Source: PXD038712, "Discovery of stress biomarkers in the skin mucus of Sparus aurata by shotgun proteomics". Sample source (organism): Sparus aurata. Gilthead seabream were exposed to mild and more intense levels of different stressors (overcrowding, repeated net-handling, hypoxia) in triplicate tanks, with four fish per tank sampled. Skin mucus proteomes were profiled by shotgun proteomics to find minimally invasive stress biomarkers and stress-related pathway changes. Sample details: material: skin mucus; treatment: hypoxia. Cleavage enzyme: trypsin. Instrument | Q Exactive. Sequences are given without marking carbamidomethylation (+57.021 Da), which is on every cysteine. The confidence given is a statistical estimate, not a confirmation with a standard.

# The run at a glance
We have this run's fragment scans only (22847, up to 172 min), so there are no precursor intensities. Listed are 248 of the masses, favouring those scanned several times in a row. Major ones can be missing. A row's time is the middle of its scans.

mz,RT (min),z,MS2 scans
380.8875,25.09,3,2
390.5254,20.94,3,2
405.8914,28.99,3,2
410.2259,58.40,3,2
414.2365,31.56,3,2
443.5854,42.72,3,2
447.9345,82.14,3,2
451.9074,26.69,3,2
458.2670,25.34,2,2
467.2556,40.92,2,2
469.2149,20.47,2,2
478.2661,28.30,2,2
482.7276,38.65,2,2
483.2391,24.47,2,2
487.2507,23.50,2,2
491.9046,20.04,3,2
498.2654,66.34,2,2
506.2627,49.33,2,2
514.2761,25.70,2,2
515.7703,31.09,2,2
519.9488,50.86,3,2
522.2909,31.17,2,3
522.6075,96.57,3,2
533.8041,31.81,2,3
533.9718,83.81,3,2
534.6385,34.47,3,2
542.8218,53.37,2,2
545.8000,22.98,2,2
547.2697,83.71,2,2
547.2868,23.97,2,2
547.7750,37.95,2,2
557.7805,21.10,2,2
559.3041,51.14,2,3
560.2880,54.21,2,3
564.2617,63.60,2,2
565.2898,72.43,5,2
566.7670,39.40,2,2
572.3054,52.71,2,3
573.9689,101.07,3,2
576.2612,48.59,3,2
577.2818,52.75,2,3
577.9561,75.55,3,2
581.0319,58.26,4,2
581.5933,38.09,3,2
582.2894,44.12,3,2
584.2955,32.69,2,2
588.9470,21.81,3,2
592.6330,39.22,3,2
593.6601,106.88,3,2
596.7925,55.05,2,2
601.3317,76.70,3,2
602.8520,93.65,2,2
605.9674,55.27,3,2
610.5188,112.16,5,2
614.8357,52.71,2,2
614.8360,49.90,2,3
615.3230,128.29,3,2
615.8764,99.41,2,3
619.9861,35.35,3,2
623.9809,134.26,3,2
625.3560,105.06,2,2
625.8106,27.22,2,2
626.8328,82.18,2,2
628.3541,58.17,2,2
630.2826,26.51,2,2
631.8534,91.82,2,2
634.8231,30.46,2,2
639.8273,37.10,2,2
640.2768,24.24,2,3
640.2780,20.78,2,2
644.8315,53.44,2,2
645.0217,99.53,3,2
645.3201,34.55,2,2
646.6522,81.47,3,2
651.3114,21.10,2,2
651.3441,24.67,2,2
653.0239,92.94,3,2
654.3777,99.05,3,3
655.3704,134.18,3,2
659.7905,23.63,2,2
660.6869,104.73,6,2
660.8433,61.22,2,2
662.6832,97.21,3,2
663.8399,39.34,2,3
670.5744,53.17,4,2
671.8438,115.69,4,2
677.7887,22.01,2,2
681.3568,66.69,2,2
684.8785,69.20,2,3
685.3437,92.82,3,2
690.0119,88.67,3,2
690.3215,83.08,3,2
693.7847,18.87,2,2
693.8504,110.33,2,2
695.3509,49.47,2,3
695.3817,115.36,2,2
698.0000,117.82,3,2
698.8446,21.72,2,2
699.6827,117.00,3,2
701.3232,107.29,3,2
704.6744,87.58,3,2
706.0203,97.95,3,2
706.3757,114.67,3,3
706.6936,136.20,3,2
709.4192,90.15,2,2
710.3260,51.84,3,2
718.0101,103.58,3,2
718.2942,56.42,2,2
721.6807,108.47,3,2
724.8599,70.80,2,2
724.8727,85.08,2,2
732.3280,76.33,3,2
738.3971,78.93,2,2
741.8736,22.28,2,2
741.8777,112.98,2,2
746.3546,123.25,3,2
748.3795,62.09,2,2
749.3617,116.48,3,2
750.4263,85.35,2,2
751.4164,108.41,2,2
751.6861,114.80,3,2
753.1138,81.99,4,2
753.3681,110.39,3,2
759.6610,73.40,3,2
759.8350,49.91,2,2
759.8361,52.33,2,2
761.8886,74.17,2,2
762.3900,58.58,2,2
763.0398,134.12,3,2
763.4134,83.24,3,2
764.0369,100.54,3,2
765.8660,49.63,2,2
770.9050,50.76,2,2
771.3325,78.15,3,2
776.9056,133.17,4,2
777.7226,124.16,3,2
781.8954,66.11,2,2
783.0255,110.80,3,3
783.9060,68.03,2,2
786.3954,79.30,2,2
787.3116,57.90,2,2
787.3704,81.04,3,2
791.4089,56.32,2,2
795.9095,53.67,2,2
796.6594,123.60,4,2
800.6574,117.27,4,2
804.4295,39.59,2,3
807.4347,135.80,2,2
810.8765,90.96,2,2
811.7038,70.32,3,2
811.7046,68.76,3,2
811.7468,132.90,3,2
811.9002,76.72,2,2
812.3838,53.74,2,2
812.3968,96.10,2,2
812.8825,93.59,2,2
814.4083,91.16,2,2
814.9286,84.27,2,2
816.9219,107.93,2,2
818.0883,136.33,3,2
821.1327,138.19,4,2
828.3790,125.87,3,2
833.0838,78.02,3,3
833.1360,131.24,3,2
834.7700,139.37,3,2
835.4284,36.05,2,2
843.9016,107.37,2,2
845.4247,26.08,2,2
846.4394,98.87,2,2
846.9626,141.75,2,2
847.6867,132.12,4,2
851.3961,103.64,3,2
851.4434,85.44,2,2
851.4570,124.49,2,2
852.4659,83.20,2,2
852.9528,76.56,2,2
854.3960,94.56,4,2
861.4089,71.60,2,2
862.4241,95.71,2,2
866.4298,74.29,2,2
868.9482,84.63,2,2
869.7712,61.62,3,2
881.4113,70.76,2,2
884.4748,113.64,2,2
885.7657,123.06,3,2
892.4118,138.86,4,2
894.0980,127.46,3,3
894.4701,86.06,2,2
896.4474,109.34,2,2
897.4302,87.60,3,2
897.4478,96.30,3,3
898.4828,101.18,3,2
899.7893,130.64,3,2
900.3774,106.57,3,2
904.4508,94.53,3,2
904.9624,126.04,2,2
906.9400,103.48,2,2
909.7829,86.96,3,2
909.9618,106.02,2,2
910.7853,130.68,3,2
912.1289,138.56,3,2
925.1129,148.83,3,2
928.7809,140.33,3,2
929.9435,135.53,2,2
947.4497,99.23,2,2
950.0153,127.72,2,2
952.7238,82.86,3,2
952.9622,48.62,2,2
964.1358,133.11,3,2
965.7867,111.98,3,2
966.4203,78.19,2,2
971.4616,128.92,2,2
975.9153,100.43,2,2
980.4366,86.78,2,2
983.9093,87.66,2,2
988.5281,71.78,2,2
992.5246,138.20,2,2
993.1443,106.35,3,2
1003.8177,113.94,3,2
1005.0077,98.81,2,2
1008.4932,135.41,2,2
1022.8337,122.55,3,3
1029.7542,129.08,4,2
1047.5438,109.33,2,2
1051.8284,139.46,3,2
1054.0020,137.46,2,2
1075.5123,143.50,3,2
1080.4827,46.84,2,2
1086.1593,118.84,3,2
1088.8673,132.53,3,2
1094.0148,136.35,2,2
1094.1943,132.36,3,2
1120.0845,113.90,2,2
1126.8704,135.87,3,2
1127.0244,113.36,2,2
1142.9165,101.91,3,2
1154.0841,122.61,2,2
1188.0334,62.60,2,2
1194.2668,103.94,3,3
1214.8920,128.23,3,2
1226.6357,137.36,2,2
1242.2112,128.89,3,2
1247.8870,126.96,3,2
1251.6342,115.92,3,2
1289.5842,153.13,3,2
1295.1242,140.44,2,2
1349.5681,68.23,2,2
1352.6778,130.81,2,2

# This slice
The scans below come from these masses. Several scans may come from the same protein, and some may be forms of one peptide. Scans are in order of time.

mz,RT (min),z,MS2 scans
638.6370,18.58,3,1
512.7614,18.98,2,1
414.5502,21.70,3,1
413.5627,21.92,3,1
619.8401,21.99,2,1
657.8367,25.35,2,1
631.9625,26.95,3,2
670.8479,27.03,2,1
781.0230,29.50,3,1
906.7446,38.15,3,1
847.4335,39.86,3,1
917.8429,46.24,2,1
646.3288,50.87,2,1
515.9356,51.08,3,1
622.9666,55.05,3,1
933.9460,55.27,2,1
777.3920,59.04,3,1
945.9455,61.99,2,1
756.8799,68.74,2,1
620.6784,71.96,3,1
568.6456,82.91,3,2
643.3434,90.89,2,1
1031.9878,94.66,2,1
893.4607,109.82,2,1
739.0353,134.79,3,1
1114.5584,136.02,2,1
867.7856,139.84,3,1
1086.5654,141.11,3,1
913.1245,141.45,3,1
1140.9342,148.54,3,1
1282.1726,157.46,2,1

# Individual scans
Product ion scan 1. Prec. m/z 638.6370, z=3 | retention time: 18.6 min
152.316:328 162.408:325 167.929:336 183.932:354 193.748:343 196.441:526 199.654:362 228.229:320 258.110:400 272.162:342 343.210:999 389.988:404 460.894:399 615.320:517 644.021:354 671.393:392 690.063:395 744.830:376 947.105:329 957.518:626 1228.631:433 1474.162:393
Candidate: GAEQNGEAAEGQTEAKPAR (90%)
From: Uncharacterized LOC115578787 (LOC115578787, A0A671VS94)
Explained peaks: b3+ at 258.110 | y3+ at 343.210 | y6+ at 671.393 | y9+ at 957.518 | y12+ at 1228.631

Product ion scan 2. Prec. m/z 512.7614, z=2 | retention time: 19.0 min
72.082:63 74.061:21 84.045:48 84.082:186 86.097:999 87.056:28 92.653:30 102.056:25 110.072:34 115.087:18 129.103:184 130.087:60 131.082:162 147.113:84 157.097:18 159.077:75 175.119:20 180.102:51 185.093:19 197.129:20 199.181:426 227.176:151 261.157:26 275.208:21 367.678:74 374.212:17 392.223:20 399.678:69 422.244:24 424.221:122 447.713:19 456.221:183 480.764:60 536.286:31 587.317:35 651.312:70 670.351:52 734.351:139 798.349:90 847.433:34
Candidate: ILM[+15.9949]DNM[+15.9949]KK (99%)
From: Anterior gradient 2 (AGR2, A0A671U4C8)
Explained peaks: imm K-NH3 at 84.082 | imm L/I at 86.097 | imm N at 87.056 | y1-H2O+ at 129.103 | y1-NH3+ at 130.087 | y1+ at 147.113 | a2+ at 199.181 | b2+ at 227.176 | y2+ at 275.208 | y6-CH4SO++ at 367.678 | b3+ at 374.212 | y6++ at 399.678 | y3+ at 422.244 | y7-CH4SO++ at 424.221 | y7++ at 456.221 | precursor-CH4SO++ at 480.764 | y4+ at 536.286 | y5-CH4SO+ at 587.317 | y5+ at 651.312 | y6-CH4SO+ at 734.351 | y6+ at 798.349 | y7-CH4SO+ at 847.433

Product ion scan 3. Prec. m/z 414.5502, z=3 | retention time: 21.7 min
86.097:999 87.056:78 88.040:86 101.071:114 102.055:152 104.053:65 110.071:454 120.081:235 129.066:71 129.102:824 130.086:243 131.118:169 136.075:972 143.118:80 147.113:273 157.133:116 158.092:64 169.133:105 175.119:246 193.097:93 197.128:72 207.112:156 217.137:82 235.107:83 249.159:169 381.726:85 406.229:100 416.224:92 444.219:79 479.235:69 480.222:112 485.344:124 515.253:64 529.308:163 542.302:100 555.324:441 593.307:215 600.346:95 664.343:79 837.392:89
Candidate: KYIMYHGTTK (90%)
From: PARP catalytic domain-containing protein (A0A671XFE8)
Explained peaks: imm L/I at 86.097 | imm M at 104.053 | imm H at 110.071 | y1-H2O+ at 129.102 | y1-NH3+ at 130.086 | imm Y at 136.075 | y1+ at 147.113 | y4+ at 406.229 | y7+ at 837.392

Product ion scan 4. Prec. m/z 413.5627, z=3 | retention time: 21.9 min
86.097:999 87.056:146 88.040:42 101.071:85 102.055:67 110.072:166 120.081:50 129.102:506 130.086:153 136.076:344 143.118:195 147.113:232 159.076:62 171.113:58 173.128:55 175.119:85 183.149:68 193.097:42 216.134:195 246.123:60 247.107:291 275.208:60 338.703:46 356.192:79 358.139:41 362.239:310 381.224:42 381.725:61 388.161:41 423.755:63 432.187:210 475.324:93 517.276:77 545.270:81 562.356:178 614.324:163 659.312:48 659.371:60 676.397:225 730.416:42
Candidate: QYTGINSISKK (99%)
From: Uncharacterized protein (LOC115576991, A0A671WX96)
Explained peaks: imm L/I at 86.097 | imm N at 87.056 | a1+ at 101.071 | y1-H2O+ at 129.102 | y1-NH3+ at 130.086 | imm Y at 136.076 | internal GI-CO at 143.118 | y1+ at 147.113 | internal TG at 159.076 | internal GI at 171.113 | internal SK at 216.134 | y2+ at 275.208 | y6++ at 338.703 | y3+ at 362.239 | y8++ at 423.755 | b4-H2O+ at 432.187 | y4+ at 475.324 | b5-H2O+ at 545.270 | y5+ at 562.356 | b6-H2O+ at 659.312 | y6-NH3+ at 659.371 | y6+ at 676.397

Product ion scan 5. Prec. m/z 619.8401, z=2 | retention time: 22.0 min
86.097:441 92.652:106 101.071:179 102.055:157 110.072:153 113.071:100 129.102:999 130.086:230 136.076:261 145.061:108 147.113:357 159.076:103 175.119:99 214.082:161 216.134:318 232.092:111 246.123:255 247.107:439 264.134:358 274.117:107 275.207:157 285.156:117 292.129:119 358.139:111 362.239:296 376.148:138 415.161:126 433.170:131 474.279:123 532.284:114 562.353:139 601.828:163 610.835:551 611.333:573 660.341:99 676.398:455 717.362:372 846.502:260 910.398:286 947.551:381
The same neutral mass as scan 4, at another charge and at about the same time. Shared peaks include scan 4's y1+, y2+, y3+, y5+ and y6+.
Candidate: QYTGINSISKK (99%)
From: Uncharacterized protein (LOC115576991, A0A671WX96)
Explained peaks: imm L/I at 86.097 | a1+ at 101.071 | y1-H2O+ at 129.102 | y1-NH3+ at 130.086 | imm Y at 136.076 | y1+ at 147.113 | internal TG at 159.076 | internal SK at 216.134 | a2+ at 264.134 | b2-H2O+ at 274.117 | y2+ at 275.207 | internal GIN at 285.156 | b2+ at 292.129 | y3+ at 362.239 | b3-NH3+ at 376.148 | b4-NH3+ at 433.170 | y9++ at 474.279 | y5+ at 562.353 | precursor-H2O++ at 610.835 | precursor-H2O++ M+1 at 611.333 | y6+ at 676.398 | y8+ at 846.502 | y9+ at 947.551

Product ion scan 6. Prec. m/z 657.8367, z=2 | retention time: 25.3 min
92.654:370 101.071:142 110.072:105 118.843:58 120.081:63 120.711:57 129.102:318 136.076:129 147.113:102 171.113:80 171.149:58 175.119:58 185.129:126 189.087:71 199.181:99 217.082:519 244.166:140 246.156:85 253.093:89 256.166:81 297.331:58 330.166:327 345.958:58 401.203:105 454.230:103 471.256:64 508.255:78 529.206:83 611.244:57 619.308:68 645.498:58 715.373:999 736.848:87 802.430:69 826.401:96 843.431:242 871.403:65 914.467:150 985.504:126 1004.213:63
Candidate: SELAAQPAATEAR (99%)
From: Protein phosphatase 1 regulatory subunit 9B (PPP1R9B, A0A671XSU9)
Explained peaks: imm Q at 101.071 | y1+ at 175.119 | internal LA at 185.129 | a2+ at 189.087 | b2+ at 217.082 | y2+ at 246.156 | internal LAA at 256.166 | b3+ at 330.166 | b4+ at 401.203 | b5-H2O+ at 454.230 | y7+ at 715.373 | y8-NH3+ at 826.401 | y8+ at 843.431 | y9+ at 914.467 | y10+ at 985.504

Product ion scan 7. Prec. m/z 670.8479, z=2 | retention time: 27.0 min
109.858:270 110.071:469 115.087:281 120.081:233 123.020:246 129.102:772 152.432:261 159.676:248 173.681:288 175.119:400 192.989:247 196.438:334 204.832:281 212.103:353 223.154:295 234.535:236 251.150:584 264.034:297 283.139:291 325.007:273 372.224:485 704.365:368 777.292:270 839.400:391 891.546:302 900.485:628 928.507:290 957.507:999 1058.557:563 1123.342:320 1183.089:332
Candidate: GGPATGPVGSGTAVGR (90%)
From: SWI/SNF related, matrix associated, actin dependent regulator of chromatin subfamily c member 2 (smarcc1a, A0A671UVZ3)
Explained peaks: y1+ at 175.119 | b3+ at 212.103 | b4+ at 283.139 | y8+ at 704.365 | y10+ at 900.485 | y11+ at 957.507 | y12+ at 1058.557

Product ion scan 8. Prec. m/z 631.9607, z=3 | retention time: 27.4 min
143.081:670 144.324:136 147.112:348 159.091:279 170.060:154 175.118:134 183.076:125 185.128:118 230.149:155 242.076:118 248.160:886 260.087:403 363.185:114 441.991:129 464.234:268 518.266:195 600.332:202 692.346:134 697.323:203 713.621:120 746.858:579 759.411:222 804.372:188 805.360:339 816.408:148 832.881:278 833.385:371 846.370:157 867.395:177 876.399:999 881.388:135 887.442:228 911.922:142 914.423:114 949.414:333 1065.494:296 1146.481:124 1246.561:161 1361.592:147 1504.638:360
Candidate: AASGDVESDRDVVETDTK (99%)
From: Scaffold attachment factor B (safb, A0A671VNI5)
Explained peaks: b2+ at 143.081 | y1+ at 147.112 | y2-H2O+ at 230.149 | internal SGD-H2O at 242.076 | y2+ at 248.160 | internal SGD at 260.087 | y3+ at 363.185 | y4+ at 464.234 | y6+ at 692.346 | y12++ at 697.323 | y13++ at 746.858 | y14++ at 804.372 | y15++ at 832.881 | y15++ M+1 at 833.385 | y16-H2O++ at 867.395 | y16++ at 876.399 | y17++ at 911.922

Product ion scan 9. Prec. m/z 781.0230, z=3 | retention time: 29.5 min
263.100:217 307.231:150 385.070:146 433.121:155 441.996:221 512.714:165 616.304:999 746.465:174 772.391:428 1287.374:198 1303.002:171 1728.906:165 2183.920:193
Candidate: DFSGKEESTASQSSQGVPTNER (60%)
From: RNA polymerase II subunit A C-terminal domain phosphatase (CTDP1, A0A671TIJ7), if the peptide is right
Explained peaks: b2+ at 263.100 | y5+ at 616.304 | y7+ at 772.391

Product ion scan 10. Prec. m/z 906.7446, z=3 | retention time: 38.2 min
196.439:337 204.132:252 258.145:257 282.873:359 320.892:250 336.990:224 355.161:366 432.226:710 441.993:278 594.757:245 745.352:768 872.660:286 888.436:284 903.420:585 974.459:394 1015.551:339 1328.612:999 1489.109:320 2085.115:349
Candidate: TSPAASSSSAEPSTQPEQASAPSEPMGK picked at isotope +1 (60%)
From: Pre-mRNA-splicing regulator WTAP (WTAP, A0A671V481), if the peptide is right
Explained peaks: y2+ at 204.132 | a3+ at 258.145 | internal QPE at 355.161 | y4+ at 432.226 | y7+ at 745.352 | y9+ at 903.420 | y10+ at 974.459 | y13+ at 1328.612

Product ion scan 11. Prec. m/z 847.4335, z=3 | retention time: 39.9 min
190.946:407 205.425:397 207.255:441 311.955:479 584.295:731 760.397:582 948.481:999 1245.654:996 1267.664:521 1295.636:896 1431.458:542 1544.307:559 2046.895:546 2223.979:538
Candidate: LSVSEEPPLHRVTTGPPSTDHQR (60%)
From: Uncharacterized protein (A0A671VRA7), if the peptide is right
Explained peaks: y17++ at 948.481 | b11+ at 1245.654 | y12+ at 1295.636

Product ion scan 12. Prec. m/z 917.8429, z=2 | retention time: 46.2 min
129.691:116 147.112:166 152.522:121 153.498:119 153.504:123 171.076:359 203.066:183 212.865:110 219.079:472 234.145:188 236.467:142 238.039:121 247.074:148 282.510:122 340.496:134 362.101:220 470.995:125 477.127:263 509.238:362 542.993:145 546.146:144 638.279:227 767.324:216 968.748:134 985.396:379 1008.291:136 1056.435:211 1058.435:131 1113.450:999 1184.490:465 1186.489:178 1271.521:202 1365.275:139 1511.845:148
Candidate: DMDDSSAGASMEEGSMSK (99%)
From: SWI/SNF related, matrix associated, actin dependent regulator of chromatin subfamily c member 2 (smarcc1a, A0A671UVZ3)
Explained peaks: y1+ at 147.112 | internal DS at 203.066 | a2+ at 219.079 | y2+ at 234.145 | b2+ at 247.074 | b3+ at 362.101 | b4+ at 477.127 | y5+ at 509.238 | b5-H2O+ at 546.146 | y6+ at 638.279 | y7+ at 767.324 | y9+ at 985.396 | y10+ at 1056.435 | y11+ at 1113.450 | y12+ at 1184.490 | y13+ at 1271.521

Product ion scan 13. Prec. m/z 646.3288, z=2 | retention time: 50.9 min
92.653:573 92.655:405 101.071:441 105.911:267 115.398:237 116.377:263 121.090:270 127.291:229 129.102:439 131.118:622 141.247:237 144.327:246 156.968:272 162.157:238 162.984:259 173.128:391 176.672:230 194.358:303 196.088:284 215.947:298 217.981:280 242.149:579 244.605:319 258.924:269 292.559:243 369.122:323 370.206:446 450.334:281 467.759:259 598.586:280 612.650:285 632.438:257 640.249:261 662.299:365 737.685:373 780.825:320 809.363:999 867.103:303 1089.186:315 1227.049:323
Candidate: IQQIFGEEAEK (90%)
From: AIG1-type G domain-containing protein (A0A671X3N9)
Explained peaks: imm Q at 101.071 | y1-H2O+ at 129.102 | b2+ at 242.149 | b3+ at 370.206 | y6+ at 662.299 | y7+ at 809.363

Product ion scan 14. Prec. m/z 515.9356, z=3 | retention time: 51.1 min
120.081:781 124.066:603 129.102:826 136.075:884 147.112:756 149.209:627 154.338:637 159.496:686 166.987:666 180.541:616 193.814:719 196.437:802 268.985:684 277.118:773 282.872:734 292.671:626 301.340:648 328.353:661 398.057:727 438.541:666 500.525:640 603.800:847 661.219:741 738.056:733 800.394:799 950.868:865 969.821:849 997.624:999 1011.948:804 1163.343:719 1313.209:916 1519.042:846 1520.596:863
Candidate: unknown

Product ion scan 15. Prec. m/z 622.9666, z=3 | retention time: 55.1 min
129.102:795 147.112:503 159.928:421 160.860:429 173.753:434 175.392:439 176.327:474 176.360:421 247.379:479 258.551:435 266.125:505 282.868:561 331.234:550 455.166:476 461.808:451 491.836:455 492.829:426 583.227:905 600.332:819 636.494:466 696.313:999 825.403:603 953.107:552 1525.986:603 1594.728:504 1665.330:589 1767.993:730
Candidate: GEMHQIPTMQNGPDLAK (90%)
From: Branched-chain-amino-acid aminotransferase (BCAT2, A0A671XCP9)
Explained peaks: y1-H2O+ at 129.102 | y1+ at 147.112 | y3+ at 331.234 | b4+ at 455.166 | b5+ at 583.227 | y6+ at 600.332 | b6+ at 696.313 | y8-NH3+ at 825.403

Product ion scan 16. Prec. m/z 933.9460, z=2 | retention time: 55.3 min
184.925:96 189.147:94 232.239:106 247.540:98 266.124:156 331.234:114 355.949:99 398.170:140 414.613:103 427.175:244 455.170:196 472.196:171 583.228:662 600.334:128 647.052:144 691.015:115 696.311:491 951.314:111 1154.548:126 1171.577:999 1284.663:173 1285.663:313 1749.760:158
Same neutral mass as scan 15, in a different charge state and at about the same time. Shared peaks include scan 15's b4+, b5+, b6+, y3+ and y6+.
Candidate: GEMHQIPTMQNGPDLAK (90%)
From: Branched-chain-amino-acid aminotransferase (BCAT2, A0A671XCP9)
Explained peaks: internal HQ at 266.124 | y3+ at 331.234 | a4+ at 427.175 | b4+ at 455.170 | b5+ at 583.228 | y6+ at 600.334 | b6+ at 696.311 | y11-NH3+ at 1154.548 | y11+ at 1171.577 | y12+ at 1284.663

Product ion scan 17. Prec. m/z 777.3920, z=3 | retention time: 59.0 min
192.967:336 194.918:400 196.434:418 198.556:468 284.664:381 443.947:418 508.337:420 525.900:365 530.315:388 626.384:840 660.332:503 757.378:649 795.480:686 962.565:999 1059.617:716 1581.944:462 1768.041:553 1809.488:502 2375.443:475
Candidate: DATQQQNIEQDPPAPAPAPITK (60%)
From: Msx2-interacting protein (SPEN, A0A671YPP0), if the peptide is right
Explained peaks: y11++ at 530.315 | y6+ at 626.384 | y10+ at 962.565 | y11+ at 1059.617

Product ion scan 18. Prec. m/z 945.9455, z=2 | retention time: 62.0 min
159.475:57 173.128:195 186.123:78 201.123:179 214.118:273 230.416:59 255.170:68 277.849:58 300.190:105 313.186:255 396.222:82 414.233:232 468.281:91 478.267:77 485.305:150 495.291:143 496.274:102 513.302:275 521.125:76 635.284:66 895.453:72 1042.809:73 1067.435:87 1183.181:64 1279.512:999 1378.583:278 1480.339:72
Candidate: SIVNVVPDSSEETEEEK (90%)
From: Hsp90 co-chaperone Cdc37 (CDC37, A0A671V4U5)
Explained peaks: a2+ at 173.128 | internal VN-CO at 186.123 | b2+ at 201.123 | internal VN at 214.118 | b3+ at 300.190 | internal VNV at 313.186 | b4-H2O+ at 396.222 | b4+ at 414.233 | a5+ at 485.305 | b5-H2O+ at 495.291 | b5-NH3+ at 496.274 | b5+ at 513.302 | y5+ at 635.284 | y9+ at 1067.435 | y11+ at 1279.512 | y12+ at 1378.583

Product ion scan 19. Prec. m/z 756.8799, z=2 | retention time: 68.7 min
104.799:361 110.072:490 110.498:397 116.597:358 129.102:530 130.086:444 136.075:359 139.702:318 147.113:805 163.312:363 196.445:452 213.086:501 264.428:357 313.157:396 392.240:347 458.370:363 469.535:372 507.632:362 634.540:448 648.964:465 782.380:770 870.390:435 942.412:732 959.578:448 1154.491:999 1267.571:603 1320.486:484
Candidate: ERFSYVCPDLVK (90%)
From: Uncharacterized protein (LOC115576991, A0A671WX96)
Explained peaks: y1-H2O+ at 129.102 | y1-NH3+ at 130.086 | imm Y at 136.075 | y1+ at 147.113 | b6+ at 782.380 | b7+ at 942.412 | b9+ at 1154.491 | b10+ at 1267.571

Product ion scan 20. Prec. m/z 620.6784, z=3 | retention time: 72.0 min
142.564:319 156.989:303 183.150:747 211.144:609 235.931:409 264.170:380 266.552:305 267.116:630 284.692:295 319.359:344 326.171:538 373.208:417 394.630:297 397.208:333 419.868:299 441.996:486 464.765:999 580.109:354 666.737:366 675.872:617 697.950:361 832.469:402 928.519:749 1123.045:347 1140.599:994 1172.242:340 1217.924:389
Candidate: APLDIPIPDPAKEEAKR (90%)
From: Proteasome activator complex subunit 1 (PSME1, A0A671VJZ2)
Explained peaks: b3-H2O+ at 264.170 | internal PLD at 326.171 | b4+ at 397.208 | y8++ at 464.765 | y12++ at 675.872 | y8+ at 928.519 | y10+ at 1140.599

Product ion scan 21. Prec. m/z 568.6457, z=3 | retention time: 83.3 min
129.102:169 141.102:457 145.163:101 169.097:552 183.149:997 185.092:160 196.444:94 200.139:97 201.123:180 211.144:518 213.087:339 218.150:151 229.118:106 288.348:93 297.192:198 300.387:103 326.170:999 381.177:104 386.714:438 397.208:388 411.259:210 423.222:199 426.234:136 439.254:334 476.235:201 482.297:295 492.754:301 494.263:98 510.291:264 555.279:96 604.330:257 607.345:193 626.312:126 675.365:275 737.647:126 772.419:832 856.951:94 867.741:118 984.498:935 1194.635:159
Compared with scan 20, the neutral mass is about 156.10 Da lighter. Shared peaks include scan 20's b4+. Shifted by that mass, divided by the ion's charge: scan 20's y8+ to 772.419 (y7+ here), y8++ to 386.714 (y7++ here), y10+ to 984.498 (y9+ here).
Candidate: APLDIPIPDPAKEEAK (99%)
From: Proteasome activator complex subunit 1 (PSME1, A0A671VJZ2)
Explained peaks: y1-H2O+ at 129.102 | a2+ at 141.102 | b2+ at 169.097 | internal PL-CO at 183.149 | internal PD-CO at 185.092 | y2-H2O+ at 200.139 | y2-NH3+ at 201.123 | internal PL at 211.144 | internal PD at 213.087 | y2+ at 218.150 | internal LD at 229.118 | internal PAK at 297.192 | internal PLD at 326.170 | internal PDPA at 381.177 | y7++ at 386.714 | b4+ at 397.208 | internal PIPD at 423.222 | internal PAKE at 426.234 | internal PLDI at 439.254 | y4+ at 476.235 | a5+ at 482.297 | y9++ at 492.754 | b5+ at 510.291 | internal PAKEE at 555.279 | y5+ at 604.330 | b6+ at 607.345 | internal PAKEEA at 626.312 | y6+ at 675.365 | y7+ at 772.419 | y9+ at 984.498 | y11+ at 1194.635

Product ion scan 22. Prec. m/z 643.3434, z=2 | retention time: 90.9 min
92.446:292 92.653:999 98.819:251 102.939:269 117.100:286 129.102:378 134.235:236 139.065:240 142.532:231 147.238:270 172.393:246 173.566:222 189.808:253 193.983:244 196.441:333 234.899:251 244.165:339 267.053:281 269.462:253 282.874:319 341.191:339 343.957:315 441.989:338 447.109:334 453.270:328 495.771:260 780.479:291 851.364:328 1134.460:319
Candidate: KYPTCRHVPK (55%)
From: Knl1 C-terminal RWD domain-containing protein (knl1, A0A671W164), if the peptide is right
Explained peaks: y1-H2O+ at 129.102 | y2+ at 244.165

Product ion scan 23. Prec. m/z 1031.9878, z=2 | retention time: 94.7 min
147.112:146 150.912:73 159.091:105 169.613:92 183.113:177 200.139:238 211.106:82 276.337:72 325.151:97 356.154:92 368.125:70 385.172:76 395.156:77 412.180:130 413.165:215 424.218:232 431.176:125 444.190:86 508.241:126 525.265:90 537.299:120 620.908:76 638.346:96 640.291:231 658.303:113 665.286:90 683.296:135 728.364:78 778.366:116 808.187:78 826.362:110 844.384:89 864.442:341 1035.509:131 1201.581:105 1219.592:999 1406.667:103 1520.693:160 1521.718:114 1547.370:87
Candidate: QVDSIDWPSGNPETINYK (99%)
From: YKT6 v-SNARE homolog (S. cerevisiae) (YKT6, A0A671Y4I5)
Explained peaks: y1+ at 147.112 | imm W at 159.091 | a2+ at 200.139 | b2-NH3+ at 211.106 | b3-H2O+ at 325.151 | internal PSGN at 356.154 | b4-H2O+ at 412.180 | b4-NH3+ at 413.165 | y3+ at 424.218 | internal DSID at 431.176 | b5-H2O+ at 525.265 | y4+ at 537.299 | y5+ at 638.346 | b6-H2O+ at 640.291 | b6+ at 658.303 | b7-H2O+ at 826.362 | b7+ at 844.384 | y7+ at 864.442 | y9+ at 1035.509 | y11-H2O+ at 1201.581 | y11+ at 1219.592 | y13+ at 1520.693

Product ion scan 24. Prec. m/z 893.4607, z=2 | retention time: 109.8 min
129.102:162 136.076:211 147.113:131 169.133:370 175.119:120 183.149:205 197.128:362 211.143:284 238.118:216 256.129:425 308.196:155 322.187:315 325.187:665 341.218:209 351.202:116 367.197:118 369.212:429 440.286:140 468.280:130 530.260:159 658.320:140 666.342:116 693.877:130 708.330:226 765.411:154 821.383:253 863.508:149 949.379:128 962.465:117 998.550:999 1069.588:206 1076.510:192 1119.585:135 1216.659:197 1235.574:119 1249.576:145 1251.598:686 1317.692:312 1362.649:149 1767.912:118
Candidate: PLPVQPSFVYGAYGYK (99%)
From: PARP catalytic domain-containing protein (A0A671XFE8)
Explained peaks: y1-H2O+ at 129.102 | imm Y at 136.076 | y1+ at 147.113 | a2+ at 183.149 | b2+ at 211.143 | b3+ at 308.196 | internal PVQ at 325.187 | y3+ at 367.197 | y4+ at 530.260 | y6+ at 658.320 | y7+ at 821.383 | y11+ at 1251.598

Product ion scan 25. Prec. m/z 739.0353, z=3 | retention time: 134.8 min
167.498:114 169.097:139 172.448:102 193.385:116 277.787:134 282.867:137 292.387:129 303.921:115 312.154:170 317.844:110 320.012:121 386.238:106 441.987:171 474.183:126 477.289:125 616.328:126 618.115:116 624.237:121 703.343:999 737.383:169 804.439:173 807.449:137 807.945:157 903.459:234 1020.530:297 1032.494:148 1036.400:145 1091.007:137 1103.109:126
Candidate: LGPGGLDPVDVYESLPAEMQK (60%)
From: Hsp90 co-chaperone Cdc37 (CDC37, A0A671V4U5), if the peptide is right
Explained peaks: internal DPV at 312.154 | b6-H2O+ at 477.289 | y6+ at 703.343 | y8+ at 903.459 | b11+ at 1020.530 | y9+ at 1032.494

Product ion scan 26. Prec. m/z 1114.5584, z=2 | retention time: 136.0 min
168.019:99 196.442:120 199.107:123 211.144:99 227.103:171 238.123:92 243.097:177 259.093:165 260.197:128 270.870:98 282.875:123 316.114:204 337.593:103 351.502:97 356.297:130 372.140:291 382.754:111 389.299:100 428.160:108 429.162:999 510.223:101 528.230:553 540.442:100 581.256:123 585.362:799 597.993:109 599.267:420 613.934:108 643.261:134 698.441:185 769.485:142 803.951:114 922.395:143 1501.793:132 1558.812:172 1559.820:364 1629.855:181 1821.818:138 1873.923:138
Candidate: [+42.0106]-AEEGVAAGGVM[+15.9949]DVNTALPEVLK (99%)
From: 40S ribosomal protein S12 (RPS12, A0A671VYI1)
Explained peaks: internal PE-CO at 199.107 | internal LP at 211.144 | internal PE at 227.103 | b2+ at 243.097 | internal EE at 259.093 | y2+ at 260.197 | internal EEG at 316.114 | b3+ at 372.140 | b4+ at 429.162 | b5-H2O+ at 510.223 | b5+ at 528.230 | b6-H2O+ at 581.256 | y5+ at 585.362 | b6+ at 599.267 | y6+ at 698.441 | y7+ at 769.485 | y14+ at 1501.793 | y15+ at 1558.812 | y16+ at 1629.855

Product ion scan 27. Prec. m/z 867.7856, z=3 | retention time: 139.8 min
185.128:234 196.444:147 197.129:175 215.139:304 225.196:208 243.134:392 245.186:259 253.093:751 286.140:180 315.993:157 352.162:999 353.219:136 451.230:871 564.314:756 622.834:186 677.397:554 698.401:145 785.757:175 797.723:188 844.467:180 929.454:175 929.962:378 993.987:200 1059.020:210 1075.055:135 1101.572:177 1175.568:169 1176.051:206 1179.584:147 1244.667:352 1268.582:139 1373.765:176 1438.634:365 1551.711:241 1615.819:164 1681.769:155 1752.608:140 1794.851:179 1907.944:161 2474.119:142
Candidate: DHVVILPENDERPSQQWAIELL (90%)
From: Uncharacterized LOC115578787 (LOC115578787, A0A671VS94)
Explained peaks: internal AI at 185.128 | internal IE-CO at 215.139 | internal IE at 243.134 | y2+ at 245.186 | b2+ at 253.093 | b3+ at 352.162 | b4+ at 451.230 | b5+ at 564.314 | b6+ at 677.397 | b16++ at 929.454 | b16++ M+1 at 929.962

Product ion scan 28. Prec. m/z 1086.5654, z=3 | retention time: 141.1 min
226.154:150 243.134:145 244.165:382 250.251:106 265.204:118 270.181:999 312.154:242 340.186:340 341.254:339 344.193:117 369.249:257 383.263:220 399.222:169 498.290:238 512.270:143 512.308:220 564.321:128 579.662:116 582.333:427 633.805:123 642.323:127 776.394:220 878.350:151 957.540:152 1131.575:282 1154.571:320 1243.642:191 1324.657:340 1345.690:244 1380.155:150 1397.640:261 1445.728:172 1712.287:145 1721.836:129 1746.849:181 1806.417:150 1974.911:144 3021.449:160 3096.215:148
Candidate: VIGVLEPLEPEDFTKLEFEDQTIGTNVPK (60%)
From: Elongation factor G, mitochondrial (GFM1, A0A671W3B5), if the peptide is right
Explained peaks: y2-H2O+ at 226.154 | y2+ at 244.165 | b3+ at 270.181 | internal LEP at 340.186 | a4+ at 341.254 | b4+ at 369.249 | internal IGVL at 383.263 | internal GVLE at 399.222 | y9+ at 957.540 | y20++ at 1154.571 | y24-NH3++ at 1380.155

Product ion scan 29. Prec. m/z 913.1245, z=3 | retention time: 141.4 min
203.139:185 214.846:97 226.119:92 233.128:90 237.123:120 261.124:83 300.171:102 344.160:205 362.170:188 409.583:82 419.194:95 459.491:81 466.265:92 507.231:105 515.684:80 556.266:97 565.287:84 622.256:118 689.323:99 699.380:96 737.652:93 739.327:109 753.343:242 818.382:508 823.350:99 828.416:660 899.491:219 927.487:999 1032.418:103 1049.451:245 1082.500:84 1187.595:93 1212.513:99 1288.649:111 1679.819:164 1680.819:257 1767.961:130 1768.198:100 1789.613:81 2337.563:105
Candidate: VRNESLEVPYTYLDPTEVENSVAI (90%)
From: Arachidonate 12-lipoxygenase, 12R-type-like (LOC115592157, A0A671WZH0)
Explained peaks: y2+ at 203.139 | internal PYT-H2O at 344.160 | internal PYT at 362.170 | b6+ at 699.380 | internal PYTYLD at 753.343 | b7+ at 828.416 | a8+ at 899.491 | b8+ at 927.487 | b10+ at 1187.595 | b11+ at 1288.649 | b14+ at 1679.819 | b14+ M+1 at 1680.819

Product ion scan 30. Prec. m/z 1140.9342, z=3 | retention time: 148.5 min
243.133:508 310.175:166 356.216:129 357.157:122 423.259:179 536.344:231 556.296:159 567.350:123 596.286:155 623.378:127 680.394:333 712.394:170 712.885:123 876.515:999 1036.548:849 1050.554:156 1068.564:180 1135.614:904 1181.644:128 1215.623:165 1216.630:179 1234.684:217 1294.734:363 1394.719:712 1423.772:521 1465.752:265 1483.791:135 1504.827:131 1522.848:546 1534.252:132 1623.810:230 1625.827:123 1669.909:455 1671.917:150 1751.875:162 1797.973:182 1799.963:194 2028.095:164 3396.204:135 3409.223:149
Candidate: ELLEALDAGRILEVFGAGTACVVCPVGSLLYK (99%)
From: Branched-chain-amino-acid aminotransferase (BCAT2, A0A671XCP9)
Explained peaks: b2+ at 243.133 | y2+ at 310.175 | b3+ at 356.216 | internal VCP at 357.157 | y3+ at 423.259 | y4+ at 536.344 | b5+ at 556.296 | internal PVGSLL at 567.350 | y5+ at 623.378 | y6+ at 680.394 | b13++ at 712.394 | y8+ at 876.515 | y9+ at 1036.548 | b10-H2O+ at 1050.554 | b10+ at 1068.564 | y10+ at 1135.614 | b11+ at 1181.644 | y11+ at 1234.684 | b12+ at 1294.734 | y12+ at 1394.719 | b13+ at 1423.772 | y13+ at 1465.752 | b14-H2O+ at 1504.827 | b14+ at 1522.848 | y15+ at 1623.810 | b15+ at 1669.909 | y17+ at 1751.875 | b17+ at 1797.973

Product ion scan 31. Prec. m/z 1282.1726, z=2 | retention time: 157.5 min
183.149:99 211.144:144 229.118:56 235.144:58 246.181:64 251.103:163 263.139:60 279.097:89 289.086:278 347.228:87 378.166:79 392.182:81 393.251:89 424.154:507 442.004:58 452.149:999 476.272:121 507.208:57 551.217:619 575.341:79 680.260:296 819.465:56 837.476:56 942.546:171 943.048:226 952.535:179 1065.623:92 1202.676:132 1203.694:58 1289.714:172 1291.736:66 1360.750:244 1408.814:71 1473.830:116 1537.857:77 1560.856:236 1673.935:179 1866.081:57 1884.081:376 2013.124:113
Candidate: LPM[+15.9949]AFLLQVYAPISGQDRSFHR picked at isotope +1 (25%); RFLSSVVYRSQYSCQPGLFLR (20%)
More than one sequence is compatible with the scan.
From: Programmed cell death 2 (PDCD2, A0A671U1L4), if the peptide is right
Explained peaks under the best match: a2+ at 183.149 | b2+ at 211.144 | b12+ at 1360.750 | b13+ at 1473.830 | b14+ at 1560.856

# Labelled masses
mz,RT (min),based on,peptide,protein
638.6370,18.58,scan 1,GAEQNGEAAEGQTEAKPAR,Uncharacterized LOC115578787 (A0A671VS94)
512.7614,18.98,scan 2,ILM[+15.9949]DNM[+15.9949]KK,AGR2
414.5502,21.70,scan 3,KYIMYHGTTK,PARP catalytic domain-containing protein (A0A671XFE8)
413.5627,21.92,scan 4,QYTGINSISKK,Uncharacterized protein (A0A671WX96)
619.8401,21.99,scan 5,QYTGINSISKK,Uncharacterized protein (A0A671WX96)
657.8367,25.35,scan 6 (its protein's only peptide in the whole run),SELAAQPAATEAR,PPP1R9B (rests on one peptide)
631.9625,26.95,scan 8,AASGDVESDRDVVETDTK,safb
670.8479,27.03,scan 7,GGPATGPVGSGTAVGR,smarcc1a
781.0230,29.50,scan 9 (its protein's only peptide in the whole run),DFSGKEESTASQSSQGVPTNER (uncertain),"CTDP1, if the peptide is right (rests on one peptide)"
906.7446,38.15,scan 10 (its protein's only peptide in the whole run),TSPAASSSSAEPSTQPEQASAPSEPMGK picked at isotope +1 (uncertain),"WTAP, if the peptide is right (rests on one peptide)"
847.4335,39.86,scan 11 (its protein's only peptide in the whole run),LSVSEEPPLHRVTTGPPSTDHQR (uncertain),"Uncharacterized protein (A0A671VRA7), if the peptide is right (rests on one peptide)"
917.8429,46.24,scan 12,DMDDSSAGASMEEGSMSK,smarcc1a
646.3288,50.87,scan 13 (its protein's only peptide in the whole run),IQQIFGEEAEK,AIG1-type G domain-containing protein (A0A671X3N9) (rests on one peptide)
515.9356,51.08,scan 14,not assigned,-
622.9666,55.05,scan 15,GEMHQIPTMQNGPDLAK,BCAT2
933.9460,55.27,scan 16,GEMHQIPTMQNGPDLAK,BCAT2
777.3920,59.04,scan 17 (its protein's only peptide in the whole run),DATQQQNIEQDPPAPAPAPITK (uncertain),"SPEN, if the peptide is right (rests on one peptide)"
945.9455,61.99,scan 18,SIVNVVPDSSEETEEEK,CDC37
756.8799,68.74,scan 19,ERFSYVCPDLVK,Uncharacterized protein (A0A671WX96)
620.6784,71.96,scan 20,APLDIPIPDPAKEEAKR,PSME1
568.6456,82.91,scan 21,APLDIPIPDPAKEEAK,PSME1
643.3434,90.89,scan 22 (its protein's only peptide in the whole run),KYPTCRHVPK (uncertain),"knl1, if the peptide is right (rests on one peptide)"
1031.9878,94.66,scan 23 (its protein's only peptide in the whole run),QVDSIDWPSGNPETINYK,YKT6 (rests on one peptide)
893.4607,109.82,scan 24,PLPVQPSFVYGAYGYK,PARP catalytic domain-containing protein (A0A671XFE8)
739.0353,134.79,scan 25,LGPGGLDPVDVYESLPAEMQK (uncertain),"CDC37, if the peptide is right"
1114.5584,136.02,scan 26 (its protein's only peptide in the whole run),[+42.0106]-AEEGVAAGGVM[+15.9949]DVNTALPEVLK,RPS12 (rests on one peptide)
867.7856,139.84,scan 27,DHVVILPENDERPSQQWAIELL,Uncharacterized LOC115578787 (A0A671VS94)
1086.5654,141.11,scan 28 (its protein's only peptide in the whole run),VIGVLEPLEPEDFTKLEFEDQTIGTNVPK (uncertain),"GFM1, if the peptide is right (rests on one peptide)"
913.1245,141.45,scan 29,VRNESLEVPYTYLDPTEVENSVAI,"Arachidonate 12-lipoxygenase, 12R-type-like (A0A671WZH0)"
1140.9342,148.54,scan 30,ELLEALDAGRILEVFGAGTACVVCPVGSLLYK,BCAT2
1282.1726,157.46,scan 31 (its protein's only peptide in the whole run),LPM[+15.9949]AFLLQVYAPISGQDRSFHR picked at isotope +1 (only a guess),"PDCD2, if the peptide is right (rests on one peptide)"

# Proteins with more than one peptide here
- Scans 1 and 27: 2 peptides of Uncharacterized LOC115578787 (LOC115578787, A0A671VS94). These scans cover residues 1853-1871 and 2465-2486 of its 2486 residues.
- Scans 3 and 24: 2 peptides of PARP catalytic domain-containing protein (A0A671XFE8). These scans cover residues 34-43 and 153-168 of its 168 residues.
- Scans 4, 5 and 19: 2 peptides of Uncharacterized protein (LOC115576991, A0A671WX96). These scans cover residues 262-273 and 288-298 of its 451 residues.
- Scans 7 and 12: 2 peptides of SWI/SNF related, matrix associated, actin dependent regulator of chromatin subfamily c member 2 (smarcc1a, A0A671UVZ3). These scans cover residues 14-29 and 368-385 of its 1138 residues.
- Scans 15, 16 and 30: 2 peptides of Branched-chain-amino-acid aminotransferase (BCAT2, A0A671XCP9). These scans cover residues 319-367 of its 390 residues.
- Scans 20 and 21: 2 peptides of Proteasome activator complex subunit 1 (PSME1, A0A671VJZ2). These scans cover residues 58-74 of its 250 residues.